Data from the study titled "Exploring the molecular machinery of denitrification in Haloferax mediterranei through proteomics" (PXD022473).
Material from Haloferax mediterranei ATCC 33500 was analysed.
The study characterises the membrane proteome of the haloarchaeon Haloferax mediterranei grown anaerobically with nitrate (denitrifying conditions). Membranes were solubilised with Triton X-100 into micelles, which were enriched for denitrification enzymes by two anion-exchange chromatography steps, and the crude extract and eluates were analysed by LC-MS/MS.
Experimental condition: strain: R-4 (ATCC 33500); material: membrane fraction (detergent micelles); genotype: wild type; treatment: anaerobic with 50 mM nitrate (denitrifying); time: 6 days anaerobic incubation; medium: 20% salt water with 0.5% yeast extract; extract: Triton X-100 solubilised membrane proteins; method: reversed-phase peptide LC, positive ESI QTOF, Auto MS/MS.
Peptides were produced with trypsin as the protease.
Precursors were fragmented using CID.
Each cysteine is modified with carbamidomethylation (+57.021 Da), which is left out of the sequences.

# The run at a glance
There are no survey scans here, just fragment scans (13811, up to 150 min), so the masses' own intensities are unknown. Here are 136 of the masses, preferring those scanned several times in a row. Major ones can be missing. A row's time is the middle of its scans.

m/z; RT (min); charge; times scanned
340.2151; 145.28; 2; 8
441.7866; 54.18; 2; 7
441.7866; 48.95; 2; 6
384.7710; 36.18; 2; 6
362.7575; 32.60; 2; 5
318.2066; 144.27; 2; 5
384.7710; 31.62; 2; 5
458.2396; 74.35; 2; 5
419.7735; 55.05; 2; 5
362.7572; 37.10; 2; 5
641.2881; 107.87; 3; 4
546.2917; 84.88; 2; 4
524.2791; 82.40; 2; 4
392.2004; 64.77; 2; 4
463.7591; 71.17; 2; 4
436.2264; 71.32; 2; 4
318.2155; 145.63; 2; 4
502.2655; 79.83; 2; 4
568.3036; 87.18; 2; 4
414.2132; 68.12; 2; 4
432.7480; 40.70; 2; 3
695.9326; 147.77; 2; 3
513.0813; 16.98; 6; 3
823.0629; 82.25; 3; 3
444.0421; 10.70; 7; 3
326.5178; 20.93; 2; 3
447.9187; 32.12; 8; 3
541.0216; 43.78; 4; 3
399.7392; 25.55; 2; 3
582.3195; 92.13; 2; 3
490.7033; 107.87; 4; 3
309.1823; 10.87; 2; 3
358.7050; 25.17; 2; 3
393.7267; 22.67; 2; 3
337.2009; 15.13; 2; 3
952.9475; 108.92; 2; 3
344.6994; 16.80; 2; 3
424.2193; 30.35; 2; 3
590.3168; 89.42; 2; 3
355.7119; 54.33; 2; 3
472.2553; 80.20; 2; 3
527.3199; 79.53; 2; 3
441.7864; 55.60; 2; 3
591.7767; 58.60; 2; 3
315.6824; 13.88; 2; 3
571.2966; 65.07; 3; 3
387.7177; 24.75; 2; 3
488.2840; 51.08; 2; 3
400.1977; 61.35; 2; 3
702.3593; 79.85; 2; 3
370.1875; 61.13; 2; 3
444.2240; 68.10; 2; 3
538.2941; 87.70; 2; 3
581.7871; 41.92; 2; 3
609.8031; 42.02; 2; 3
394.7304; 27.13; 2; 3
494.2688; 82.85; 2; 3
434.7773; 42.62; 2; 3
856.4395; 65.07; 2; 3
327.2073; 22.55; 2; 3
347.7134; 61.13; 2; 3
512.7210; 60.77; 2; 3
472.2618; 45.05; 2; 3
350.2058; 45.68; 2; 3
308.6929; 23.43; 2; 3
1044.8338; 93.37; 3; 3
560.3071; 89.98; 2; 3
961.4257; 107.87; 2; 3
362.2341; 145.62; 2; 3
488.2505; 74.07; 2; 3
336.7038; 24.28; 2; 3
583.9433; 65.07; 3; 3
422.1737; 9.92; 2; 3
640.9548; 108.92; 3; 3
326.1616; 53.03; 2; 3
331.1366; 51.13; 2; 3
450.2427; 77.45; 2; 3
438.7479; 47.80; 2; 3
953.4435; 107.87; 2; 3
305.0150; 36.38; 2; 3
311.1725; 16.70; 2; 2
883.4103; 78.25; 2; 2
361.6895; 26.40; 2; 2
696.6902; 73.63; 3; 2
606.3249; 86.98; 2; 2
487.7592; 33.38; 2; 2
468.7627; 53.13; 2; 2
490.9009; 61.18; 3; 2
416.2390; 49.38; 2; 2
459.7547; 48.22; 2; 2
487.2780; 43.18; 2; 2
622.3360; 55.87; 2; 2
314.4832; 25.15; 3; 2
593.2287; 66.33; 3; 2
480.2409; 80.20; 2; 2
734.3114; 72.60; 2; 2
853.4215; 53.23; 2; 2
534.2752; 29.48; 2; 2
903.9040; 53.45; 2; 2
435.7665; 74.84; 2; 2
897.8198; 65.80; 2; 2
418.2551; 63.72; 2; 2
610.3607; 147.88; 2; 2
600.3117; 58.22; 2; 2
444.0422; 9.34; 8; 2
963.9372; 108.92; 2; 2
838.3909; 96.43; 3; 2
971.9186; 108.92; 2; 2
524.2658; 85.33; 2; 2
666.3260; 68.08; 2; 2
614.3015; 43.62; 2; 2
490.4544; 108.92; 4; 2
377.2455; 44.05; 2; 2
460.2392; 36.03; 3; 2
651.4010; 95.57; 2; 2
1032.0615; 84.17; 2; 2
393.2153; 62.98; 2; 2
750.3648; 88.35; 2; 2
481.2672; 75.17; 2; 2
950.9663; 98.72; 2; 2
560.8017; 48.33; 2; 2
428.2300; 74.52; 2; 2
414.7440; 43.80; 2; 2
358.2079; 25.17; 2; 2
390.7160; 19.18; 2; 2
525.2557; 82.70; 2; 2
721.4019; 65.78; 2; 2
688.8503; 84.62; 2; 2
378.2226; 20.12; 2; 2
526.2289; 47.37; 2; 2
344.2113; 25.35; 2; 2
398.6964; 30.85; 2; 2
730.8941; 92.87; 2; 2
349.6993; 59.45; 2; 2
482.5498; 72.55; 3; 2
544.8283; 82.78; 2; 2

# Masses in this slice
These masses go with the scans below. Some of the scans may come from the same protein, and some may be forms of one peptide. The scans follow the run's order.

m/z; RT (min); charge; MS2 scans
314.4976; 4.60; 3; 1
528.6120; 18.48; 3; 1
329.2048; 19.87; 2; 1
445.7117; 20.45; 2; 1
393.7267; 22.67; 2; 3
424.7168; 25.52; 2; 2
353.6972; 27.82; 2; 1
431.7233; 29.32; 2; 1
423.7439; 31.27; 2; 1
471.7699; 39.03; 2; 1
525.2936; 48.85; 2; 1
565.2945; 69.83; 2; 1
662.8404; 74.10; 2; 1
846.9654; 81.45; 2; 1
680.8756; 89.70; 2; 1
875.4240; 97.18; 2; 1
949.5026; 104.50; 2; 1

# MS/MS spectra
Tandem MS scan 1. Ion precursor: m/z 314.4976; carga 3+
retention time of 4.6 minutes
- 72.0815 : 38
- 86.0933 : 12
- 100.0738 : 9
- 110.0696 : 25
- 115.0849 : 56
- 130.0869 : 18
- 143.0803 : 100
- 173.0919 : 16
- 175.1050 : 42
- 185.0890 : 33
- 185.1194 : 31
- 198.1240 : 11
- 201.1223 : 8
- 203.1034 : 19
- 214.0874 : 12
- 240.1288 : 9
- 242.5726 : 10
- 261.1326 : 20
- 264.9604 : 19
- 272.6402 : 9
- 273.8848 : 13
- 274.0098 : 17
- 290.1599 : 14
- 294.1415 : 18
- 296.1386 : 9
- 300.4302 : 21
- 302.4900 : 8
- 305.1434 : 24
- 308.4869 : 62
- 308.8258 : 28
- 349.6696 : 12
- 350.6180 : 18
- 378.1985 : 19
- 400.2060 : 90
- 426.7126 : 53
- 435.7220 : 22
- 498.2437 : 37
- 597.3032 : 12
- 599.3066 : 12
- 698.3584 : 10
Possible peptides:
* AATTVGEHR (98%)
Source protein: Small ribosomal subunit protein eS8 (rps8A, I3R757)
Marked peaks: 498.24 y4 | 597.30 y5 | 698.36 y6 | 400.21 y7²⁺ | 435.72 y8²⁺ | 143.08 b2 | 426.71 y8-H2O²⁺ | 115.08 a2 | 308.83 p-NH3³⁺ | 173.09 int AT | 175.11 int TT-CO | 201.12 int TV | 203.10 int TT | 72.08 V immonium | 110.07 H immonium

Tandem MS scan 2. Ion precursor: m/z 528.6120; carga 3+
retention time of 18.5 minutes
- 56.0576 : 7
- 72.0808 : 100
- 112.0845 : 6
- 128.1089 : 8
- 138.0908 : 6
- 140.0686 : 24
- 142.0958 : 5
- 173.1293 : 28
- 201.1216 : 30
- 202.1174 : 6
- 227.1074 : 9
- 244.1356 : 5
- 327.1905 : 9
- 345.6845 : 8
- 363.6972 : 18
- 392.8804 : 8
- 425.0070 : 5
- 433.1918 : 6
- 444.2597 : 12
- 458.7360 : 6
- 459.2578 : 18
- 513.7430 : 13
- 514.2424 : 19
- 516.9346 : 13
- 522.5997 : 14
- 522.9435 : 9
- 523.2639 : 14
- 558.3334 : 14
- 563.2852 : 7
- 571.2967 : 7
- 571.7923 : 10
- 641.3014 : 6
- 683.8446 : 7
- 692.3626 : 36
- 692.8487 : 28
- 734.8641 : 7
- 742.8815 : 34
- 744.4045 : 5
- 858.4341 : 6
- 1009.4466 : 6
Possible peptides:
* VTSRPGQDGQVNAVR (90%)
Source protein: Small ribosomal subunit protein eS8 (rps8A, I3R757)
Marked peaks: 558.33 y5 | 858.43 y8 | 692.36 y13²⁺ | 742.88 y14²⁺ | 201.12 b2 | 444.26 b4 | 363.70 b7²⁺ | 513.74 b10²⁺ | 563.29 b11²⁺ | 683.84 y13-NH3²⁺ | 173.13 a2 | 522.60 p-H2O³⁺ | 522.94 p-NH3³⁺ | 72.08 V immonium

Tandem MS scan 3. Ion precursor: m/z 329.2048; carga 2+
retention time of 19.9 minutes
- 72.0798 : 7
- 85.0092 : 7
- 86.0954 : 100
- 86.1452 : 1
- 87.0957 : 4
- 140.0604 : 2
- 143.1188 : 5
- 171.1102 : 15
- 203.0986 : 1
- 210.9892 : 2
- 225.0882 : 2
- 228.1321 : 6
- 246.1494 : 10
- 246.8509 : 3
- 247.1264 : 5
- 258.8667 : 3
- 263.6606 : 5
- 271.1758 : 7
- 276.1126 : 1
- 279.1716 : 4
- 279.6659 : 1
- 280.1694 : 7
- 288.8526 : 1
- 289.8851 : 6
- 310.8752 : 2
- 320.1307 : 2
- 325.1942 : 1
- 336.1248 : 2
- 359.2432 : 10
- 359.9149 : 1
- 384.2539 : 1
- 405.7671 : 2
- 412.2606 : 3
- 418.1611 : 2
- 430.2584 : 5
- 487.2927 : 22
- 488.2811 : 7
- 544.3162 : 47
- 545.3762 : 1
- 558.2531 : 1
Possible peptides:
* LGGALAR (95%)
Source protein: Transcription antitermination protein (HFX_0025, I3R0K9)
Marked peaks: 246.15 y2 | 359.24 y3 | 487.29 y5 | 544.32 y6 | 171.11 b2 | 228.13 b3 | 412.26 b5 | 143.12 a2 | 86.10 L/I immonium

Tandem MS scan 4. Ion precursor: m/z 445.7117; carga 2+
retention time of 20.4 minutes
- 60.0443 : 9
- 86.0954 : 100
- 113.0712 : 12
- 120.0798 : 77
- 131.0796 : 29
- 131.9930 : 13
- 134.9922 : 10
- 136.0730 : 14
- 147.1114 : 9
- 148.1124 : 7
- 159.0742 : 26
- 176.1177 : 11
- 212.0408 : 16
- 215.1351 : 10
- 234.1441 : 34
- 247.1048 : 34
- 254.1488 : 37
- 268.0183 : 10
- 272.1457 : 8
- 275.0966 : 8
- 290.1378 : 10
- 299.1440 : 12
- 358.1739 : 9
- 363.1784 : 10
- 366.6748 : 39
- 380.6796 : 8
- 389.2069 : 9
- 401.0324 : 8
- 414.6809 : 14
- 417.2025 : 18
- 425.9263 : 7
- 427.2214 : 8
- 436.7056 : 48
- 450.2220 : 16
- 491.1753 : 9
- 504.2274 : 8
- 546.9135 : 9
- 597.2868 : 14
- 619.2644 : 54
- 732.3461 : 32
Possible peptides:
* GTLDDVDR (55%)
Source protein: PurK operon protein / membrane-bound mannosyltransferase (HFX_0973, I3R381), if the peptide is right
Marked peaks: 290.14 y2 | 389.21 y3 | 504.23 y4 | 619.26 y5 | 732.35 y6 | 366.67 y6²⁺ | 417.20 y7²⁺ | 159.07 b2 | 254.15 b3-H2O | 131.08 a2 | 436.71 p-H2O²⁺ | 215.14 int TL | 86.10 L/I immonium

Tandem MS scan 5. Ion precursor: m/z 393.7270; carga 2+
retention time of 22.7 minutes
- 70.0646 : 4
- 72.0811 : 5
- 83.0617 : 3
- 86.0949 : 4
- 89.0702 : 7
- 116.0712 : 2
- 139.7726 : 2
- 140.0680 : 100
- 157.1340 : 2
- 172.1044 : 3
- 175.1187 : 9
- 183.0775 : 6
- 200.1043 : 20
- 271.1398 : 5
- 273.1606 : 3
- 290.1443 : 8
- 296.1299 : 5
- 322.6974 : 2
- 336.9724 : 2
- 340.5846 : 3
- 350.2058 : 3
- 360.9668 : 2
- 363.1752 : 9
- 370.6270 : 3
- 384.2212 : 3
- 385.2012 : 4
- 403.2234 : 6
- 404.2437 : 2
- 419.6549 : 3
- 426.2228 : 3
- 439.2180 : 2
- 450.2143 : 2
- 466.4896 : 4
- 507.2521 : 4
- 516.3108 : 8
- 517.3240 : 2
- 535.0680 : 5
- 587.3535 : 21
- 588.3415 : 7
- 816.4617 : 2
Possible peptides:
* AQALIDR (99%)
Source protein: Preprotein translocase subunit TatC (tatC2, I3R115)
Marked peaks: 175.12 y1 | 290.14 y2 | 403.22 y3 | 516.31 y4 | 587.35 y5 | 200.10 b2 | 271.14 b3 | 384.22 b4 | 183.08 b2-NH3 | 86.09 L/I immonium

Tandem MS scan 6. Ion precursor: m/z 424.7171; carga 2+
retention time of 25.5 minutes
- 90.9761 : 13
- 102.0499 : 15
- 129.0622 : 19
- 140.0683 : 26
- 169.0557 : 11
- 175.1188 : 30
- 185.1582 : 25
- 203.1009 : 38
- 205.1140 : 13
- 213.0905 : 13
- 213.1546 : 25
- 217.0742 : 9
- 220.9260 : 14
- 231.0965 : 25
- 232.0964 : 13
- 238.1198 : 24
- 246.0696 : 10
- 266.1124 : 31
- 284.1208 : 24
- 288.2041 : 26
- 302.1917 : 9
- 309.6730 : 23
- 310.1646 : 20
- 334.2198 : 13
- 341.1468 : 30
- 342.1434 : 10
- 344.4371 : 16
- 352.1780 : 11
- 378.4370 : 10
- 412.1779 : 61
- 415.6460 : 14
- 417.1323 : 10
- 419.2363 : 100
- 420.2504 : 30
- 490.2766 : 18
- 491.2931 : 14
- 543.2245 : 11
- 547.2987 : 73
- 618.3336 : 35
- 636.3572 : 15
Possible peptides:
* ETAGAMLR (99%)
Source protein: Preprotein translocase subunit TatC (tatC2, I3R115)
Marked peaks: 175.12 y1 | 288.20 y2 | 419.24 y3 | 490.28 y4 | 547.30 y5 | 618.33 y6 | 309.67 y6²⁺ | 231.10 b2 | 213.09 b2-H2O | 284.12 b3-H2O | 341.15 b4-H2O | 412.18 b5-H2O | 543.22 b6-H2O | 203.10 a2

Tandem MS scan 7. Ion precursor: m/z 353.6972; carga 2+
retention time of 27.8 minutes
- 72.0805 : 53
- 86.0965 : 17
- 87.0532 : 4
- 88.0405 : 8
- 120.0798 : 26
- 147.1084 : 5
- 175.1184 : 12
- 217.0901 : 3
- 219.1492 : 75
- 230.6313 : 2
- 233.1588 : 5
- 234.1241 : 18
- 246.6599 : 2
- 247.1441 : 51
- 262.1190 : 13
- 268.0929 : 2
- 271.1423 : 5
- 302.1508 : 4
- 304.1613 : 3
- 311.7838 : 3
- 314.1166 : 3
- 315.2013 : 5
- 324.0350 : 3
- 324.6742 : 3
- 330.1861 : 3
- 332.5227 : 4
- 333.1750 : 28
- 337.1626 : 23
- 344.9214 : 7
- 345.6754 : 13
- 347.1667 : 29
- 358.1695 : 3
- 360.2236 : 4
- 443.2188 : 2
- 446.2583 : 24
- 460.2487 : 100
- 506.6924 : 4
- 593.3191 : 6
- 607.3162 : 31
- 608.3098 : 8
Possible peptides: no peptide assigned

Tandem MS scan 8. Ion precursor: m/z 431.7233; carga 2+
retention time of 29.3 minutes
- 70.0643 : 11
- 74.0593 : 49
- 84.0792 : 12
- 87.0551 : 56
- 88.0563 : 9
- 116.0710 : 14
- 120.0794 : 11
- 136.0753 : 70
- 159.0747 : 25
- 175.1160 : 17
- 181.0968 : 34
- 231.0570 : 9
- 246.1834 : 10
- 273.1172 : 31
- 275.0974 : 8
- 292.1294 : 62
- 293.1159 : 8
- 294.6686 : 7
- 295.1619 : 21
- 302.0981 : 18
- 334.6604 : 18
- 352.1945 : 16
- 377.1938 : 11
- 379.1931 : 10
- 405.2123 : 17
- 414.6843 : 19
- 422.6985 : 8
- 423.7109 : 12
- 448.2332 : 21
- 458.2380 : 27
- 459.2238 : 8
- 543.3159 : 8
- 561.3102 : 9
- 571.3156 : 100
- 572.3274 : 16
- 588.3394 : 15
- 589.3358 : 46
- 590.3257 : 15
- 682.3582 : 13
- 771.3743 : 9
Possible peptides:
* YQLGREP (65%)
Source protein: Small ribosomal subunit protein eS8 (rps8A, I3R757), if the peptide is right
Marked peaks: 116.07 y1 | 458.24 y4 | 571.32 y5 | 292.13 b2 | 405.21 b3 | 682.36 y6-NH3 | 275.10 b2-NH3 | 70.06 P immonium | 136.08 Y immonium

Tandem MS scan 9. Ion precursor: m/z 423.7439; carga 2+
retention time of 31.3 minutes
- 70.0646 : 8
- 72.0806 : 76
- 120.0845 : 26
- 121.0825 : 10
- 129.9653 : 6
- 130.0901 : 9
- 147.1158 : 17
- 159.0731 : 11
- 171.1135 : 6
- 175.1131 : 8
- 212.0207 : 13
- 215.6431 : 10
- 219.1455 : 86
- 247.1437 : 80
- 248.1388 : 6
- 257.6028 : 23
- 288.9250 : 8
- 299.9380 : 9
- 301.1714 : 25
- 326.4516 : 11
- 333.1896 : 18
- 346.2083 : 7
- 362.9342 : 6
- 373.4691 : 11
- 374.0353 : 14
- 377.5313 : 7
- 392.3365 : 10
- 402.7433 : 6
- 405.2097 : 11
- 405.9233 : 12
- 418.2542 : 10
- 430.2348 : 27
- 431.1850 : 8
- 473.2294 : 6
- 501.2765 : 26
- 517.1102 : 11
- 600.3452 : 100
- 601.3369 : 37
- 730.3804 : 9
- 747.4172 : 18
Possible peptides:
* VFVAPSAR (99%)
Source protein: GNAT family N-acetyltransferase (HFX_2065, I3R697)
Marked peaks: 333.19 y3 | 430.23 y4 | 501.28 y5 | 600.35 y6 | 747.42 y7 | 247.14 b2 | 346.21 b3 | 601.34 b6 | 730.38 y7-NH3 | 219.15 a2 | 171.11 int VA | 70.06 P immonium | 72.08 V immonium

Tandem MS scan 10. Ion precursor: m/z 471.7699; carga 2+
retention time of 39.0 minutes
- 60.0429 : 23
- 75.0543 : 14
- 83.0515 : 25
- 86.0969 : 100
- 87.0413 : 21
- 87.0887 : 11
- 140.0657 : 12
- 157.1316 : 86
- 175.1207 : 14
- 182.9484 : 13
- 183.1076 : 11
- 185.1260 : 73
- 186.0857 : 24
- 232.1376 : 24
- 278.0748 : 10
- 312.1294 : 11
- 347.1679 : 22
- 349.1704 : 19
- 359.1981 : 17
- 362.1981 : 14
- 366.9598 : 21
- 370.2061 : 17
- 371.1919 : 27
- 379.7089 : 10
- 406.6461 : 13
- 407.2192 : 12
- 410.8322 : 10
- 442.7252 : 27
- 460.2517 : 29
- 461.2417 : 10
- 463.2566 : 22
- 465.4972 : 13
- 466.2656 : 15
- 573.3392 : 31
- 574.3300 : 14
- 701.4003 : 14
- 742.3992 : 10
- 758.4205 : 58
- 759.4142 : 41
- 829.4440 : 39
Possible peptides:
* IAGQLLDGR (99%)
Source protein: D-3-phosphoglycerate dehydrogenase (serA, I3R8R4)
Marked peaks: 175.12 y1 | 232.14 y2 | 347.17 y3 | 460.25 y4 | 573.34 y5 | 701.40 y6 | 758.42 y7 | 379.71 y7²⁺ | 829.44 y8 | 185.13 b2 | 370.21 b4 | 371.19 y7-NH3²⁺ | 466.27 b5-NH3 | 157.13 a2 | 463.26 p-NH3²⁺ | 186.09 int GQ | 86.10 L/I immonium

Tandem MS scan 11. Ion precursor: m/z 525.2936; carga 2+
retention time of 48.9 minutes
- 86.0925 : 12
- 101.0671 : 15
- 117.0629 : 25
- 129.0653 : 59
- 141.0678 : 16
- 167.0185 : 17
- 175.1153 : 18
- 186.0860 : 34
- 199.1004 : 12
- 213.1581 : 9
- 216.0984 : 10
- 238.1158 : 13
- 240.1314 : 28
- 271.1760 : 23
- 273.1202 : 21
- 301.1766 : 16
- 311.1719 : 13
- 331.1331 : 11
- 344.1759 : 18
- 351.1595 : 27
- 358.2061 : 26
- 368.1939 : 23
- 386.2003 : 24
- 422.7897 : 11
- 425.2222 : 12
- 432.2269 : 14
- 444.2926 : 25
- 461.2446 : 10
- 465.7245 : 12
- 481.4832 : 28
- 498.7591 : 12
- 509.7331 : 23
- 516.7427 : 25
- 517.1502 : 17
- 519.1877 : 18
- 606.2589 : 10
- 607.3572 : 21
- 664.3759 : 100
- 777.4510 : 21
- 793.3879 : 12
Possible peptides:
* GAGSLGYGVIR (90%)
Source protein: PurK operon protein / membrane-bound mannosyltransferase (HFX_0973, I3R381)
Marked peaks: 444.29 y4 | 607.36 y5 | 664.38 y6 | 777.45 y7 | 129.07 b2 | 186.09 b3 | 273.12 b4 | 386.20 b5 | 271.18 y2-NH3 | 368.19 b5-H2O | 425.22 b6-H2O | 358.21 a5 | 213.16 int VI | 216.10 int AGS

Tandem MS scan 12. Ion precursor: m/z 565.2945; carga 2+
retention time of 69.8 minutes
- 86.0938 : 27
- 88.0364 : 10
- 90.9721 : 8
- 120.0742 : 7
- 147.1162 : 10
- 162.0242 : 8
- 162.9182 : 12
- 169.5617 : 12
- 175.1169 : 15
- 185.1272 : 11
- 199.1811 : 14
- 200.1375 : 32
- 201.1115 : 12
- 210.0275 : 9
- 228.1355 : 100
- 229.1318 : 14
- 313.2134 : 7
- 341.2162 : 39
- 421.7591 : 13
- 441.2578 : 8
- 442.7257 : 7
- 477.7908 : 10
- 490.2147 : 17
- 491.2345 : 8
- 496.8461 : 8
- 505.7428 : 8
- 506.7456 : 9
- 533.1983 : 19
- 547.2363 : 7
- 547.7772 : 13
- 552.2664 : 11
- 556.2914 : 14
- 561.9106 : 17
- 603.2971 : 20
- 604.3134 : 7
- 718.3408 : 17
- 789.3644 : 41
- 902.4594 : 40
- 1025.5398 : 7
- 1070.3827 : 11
Possible peptides:
* NLLADLAEDR (90%)
Source protein: ABC transporter ATP-binding protein (ccmA, I3RAN8)
Marked peaks: 175.12 y1 | 718.34 y6 | 789.36 y7 | 902.46 y8 | 228.14 b2 | 341.22 b3 | 442.73 y8-H2O²⁺ | 200.14 a2 | 556.29 p-H2O²⁺ | 185.13 int LA | 86.09 L/I immonium

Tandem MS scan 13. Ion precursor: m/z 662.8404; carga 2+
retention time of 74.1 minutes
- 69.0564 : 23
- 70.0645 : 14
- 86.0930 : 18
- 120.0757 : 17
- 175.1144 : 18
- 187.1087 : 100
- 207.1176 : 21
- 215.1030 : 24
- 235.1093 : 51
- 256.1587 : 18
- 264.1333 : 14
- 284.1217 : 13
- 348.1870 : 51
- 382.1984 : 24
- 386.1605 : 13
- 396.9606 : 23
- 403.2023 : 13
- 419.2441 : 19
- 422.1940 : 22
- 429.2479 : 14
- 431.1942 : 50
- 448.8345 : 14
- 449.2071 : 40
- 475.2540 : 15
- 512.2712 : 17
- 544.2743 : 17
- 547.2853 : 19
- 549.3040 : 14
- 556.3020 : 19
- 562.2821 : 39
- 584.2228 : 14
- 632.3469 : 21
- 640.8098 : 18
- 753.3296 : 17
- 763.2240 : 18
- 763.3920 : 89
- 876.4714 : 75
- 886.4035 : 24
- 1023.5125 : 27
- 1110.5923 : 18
Possible peptides:
* DVSFIVDSVTSR (90%)
Source protein: Preprotein translocase subunit TatC (tatC2, I3R115)
Marked peaks: 549.30 y5 | 763.39 y7 | 382.20 y7²⁺ | 876.47 y8 | 512.27 y9²⁺ | 1110.59 y10 | 215.10 b2 | 449.21 b4 | 562.28 b5 | 547.29 y10-NH3²⁺ | 284.12 b3-H2O | 431.19 b4-H2O | 544.27 b5-H2O | 187.11 a2 | 235.11 int SF | 475.25 int FIVD

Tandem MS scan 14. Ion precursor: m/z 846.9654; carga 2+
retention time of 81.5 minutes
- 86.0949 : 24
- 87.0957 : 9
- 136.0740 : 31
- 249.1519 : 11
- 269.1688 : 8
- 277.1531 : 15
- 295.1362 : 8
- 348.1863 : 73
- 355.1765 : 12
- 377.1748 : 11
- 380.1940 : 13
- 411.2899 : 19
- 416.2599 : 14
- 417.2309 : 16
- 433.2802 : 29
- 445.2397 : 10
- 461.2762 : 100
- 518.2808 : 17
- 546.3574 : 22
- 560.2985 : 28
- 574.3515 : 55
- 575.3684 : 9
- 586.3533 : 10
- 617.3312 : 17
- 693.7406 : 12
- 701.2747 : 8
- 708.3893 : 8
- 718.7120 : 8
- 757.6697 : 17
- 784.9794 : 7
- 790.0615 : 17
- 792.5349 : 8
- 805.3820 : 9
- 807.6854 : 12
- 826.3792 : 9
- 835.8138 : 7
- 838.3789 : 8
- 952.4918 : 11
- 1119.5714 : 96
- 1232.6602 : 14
Possible peptides:
* LAYLIPAGASFATGAAAK (60%)
Source protein: PurK operon protein / membrane-bound mannosyltransferase (HFX_0973, I3R381), if the peptide is right
Marked peaks: 1119.57 y13 | 560.30 y13²⁺ | 1232.66 y14 | 348.19 b3 | 461.28 b4 | 574.35 b5 | 433.28 a4 | 277.15 int YL | 86.09 L/I immonium | 136.07 Y immonium

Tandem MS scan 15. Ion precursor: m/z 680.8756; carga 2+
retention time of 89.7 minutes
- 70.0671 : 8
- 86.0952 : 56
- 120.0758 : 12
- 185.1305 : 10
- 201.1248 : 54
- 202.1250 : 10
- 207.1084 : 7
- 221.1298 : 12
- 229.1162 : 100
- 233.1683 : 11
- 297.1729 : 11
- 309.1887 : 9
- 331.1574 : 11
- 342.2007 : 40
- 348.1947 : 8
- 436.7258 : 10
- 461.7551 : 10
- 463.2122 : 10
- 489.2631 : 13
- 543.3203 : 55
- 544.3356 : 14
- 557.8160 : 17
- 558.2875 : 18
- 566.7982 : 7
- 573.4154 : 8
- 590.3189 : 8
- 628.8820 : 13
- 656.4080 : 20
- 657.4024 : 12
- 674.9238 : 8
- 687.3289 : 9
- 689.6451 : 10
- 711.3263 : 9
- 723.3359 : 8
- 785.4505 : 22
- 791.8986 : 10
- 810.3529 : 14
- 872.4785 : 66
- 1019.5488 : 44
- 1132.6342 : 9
Possible peptides:
* DILFSELPASIR (99%)
Source protein: PurK operon protein / membrane-bound mannosyltransferase (HFX_0973, I3R381)
Marked peaks: 543.32 y5 | 656.41 y6 | 785.45 y7 | 872.48 y8 | 1019.55 y9 | 1132.63 y10 | 229.12 b2 | 342.20 b3 | 489.26 b4 | 557.82 y10-H2O²⁺ | 558.29 b5-H2O | 687.33 b6-H2O | 201.12 a2 | 70.07 P immonium | 86.10 L/I immonium

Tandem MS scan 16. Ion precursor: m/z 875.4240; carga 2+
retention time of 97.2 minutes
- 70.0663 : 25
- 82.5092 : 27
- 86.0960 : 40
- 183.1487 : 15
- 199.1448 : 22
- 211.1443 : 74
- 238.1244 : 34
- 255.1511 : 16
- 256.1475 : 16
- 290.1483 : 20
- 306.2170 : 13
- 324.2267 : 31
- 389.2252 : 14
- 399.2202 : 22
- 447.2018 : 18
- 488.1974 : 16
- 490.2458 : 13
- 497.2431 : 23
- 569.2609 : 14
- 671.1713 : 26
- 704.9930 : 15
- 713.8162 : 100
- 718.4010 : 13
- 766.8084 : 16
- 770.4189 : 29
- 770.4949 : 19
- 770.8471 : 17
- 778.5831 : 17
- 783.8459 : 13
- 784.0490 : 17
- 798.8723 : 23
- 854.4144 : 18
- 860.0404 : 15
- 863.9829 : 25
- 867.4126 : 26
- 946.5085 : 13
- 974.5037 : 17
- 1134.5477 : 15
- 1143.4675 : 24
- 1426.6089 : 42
Possible peptides:
* LPLPWYFEEADVDR (90%)
Source protein: PurK operon protein / membrane-bound mannosyltransferase (HFX_0973, I3R381)
Marked peaks: 290.15 y2 | 1426.61 y11 | 713.82 y11²⁺ | 211.14 b2 | 324.23 b3 | 770.42 b6 | 306.22 b3-H2O | 183.15 a2 | 447.20 int PWY | 70.07 P immonium | 86.10 L/I immonium

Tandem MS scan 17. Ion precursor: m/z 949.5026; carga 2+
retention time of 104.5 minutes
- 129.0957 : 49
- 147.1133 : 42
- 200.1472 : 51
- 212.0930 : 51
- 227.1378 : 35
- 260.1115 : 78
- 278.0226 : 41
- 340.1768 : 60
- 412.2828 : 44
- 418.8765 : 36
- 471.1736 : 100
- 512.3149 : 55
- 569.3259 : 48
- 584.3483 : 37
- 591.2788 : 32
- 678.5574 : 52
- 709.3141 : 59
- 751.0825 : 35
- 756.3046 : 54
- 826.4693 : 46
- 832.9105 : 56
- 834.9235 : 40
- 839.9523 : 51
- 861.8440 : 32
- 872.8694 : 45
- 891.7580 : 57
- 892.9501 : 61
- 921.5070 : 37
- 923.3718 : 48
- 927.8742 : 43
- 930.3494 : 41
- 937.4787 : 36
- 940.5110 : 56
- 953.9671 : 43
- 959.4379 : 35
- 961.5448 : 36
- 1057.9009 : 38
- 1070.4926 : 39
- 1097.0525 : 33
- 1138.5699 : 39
Possible peptides: not identified

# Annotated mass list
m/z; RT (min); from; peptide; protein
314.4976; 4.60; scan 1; AATTVGEHR; rps8A
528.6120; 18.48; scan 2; VTSRPGQDGQVNAVR; rps8A
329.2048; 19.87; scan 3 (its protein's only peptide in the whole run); LGGALAR; Transcription antitermination protein (I3R0K9) (rests on one peptide)
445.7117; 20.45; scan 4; GTLDDVDR (uncertain); PurK operon protein / membrane-bound mannosyltransferase (I3R381), if the peptide is right
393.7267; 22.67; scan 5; AQALIDR; tatC2
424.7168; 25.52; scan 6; ETAGAMLR; tatC2
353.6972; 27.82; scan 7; no label; -
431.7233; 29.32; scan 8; YQLGREP (uncertain); rps8A, if the peptide is right
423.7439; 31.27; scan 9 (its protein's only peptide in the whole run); VFVAPSAR; GNAT family N-acetyltransferase (I3R697) (rests on one peptide)
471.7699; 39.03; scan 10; IAGQLLDGR; serA
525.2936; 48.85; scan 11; GAGSLGYGVIR; PurK operon protein / membrane-bound mannosyltransferase (I3R381)
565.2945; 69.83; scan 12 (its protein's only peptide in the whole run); NLLADLAEDR; ccmA (rests on one peptide)
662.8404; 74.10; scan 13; DVSFIVDSVTSR; tatC2
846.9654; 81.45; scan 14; LAYLIPAGASFATGAAAK (uncertain); PurK operon protein / membrane-bound mannosyltransferase (I3R381), if the peptide is right
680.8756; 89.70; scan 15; DILFSELPASIR; PurK operon protein / membrane-bound mannosyltransferase (I3R381)
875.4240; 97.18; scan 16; LPLPWYFEEADVDR; PurK operon protein / membrane-bound mannosyltransferase (I3R381)
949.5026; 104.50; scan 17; no label; -

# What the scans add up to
- Scans 1 and 2: 2 peptides of Small ribosomal subunit protein eS8 (rps8A, I3R757). These scans cover residues 32-40 and 107-121 of its 125 residues. Scan 8 may belong here too.
- Scans 5, 6 and 13: 3 peptides of Preprotein translocase subunit TatC (tatC2, I3R115). These scans cover residues 18-25, 407-413 and 465-476 of its 717 residues.
- Scans 11, 15 and 16: 3 peptides of PurK operon protein / membrane-bound mannosyltransferase (HFX_0973, I3R381). These scans cover residues 214-225, 232-242 and 503-516 of its 584 residues. Scans 4 and 14 may belong here too.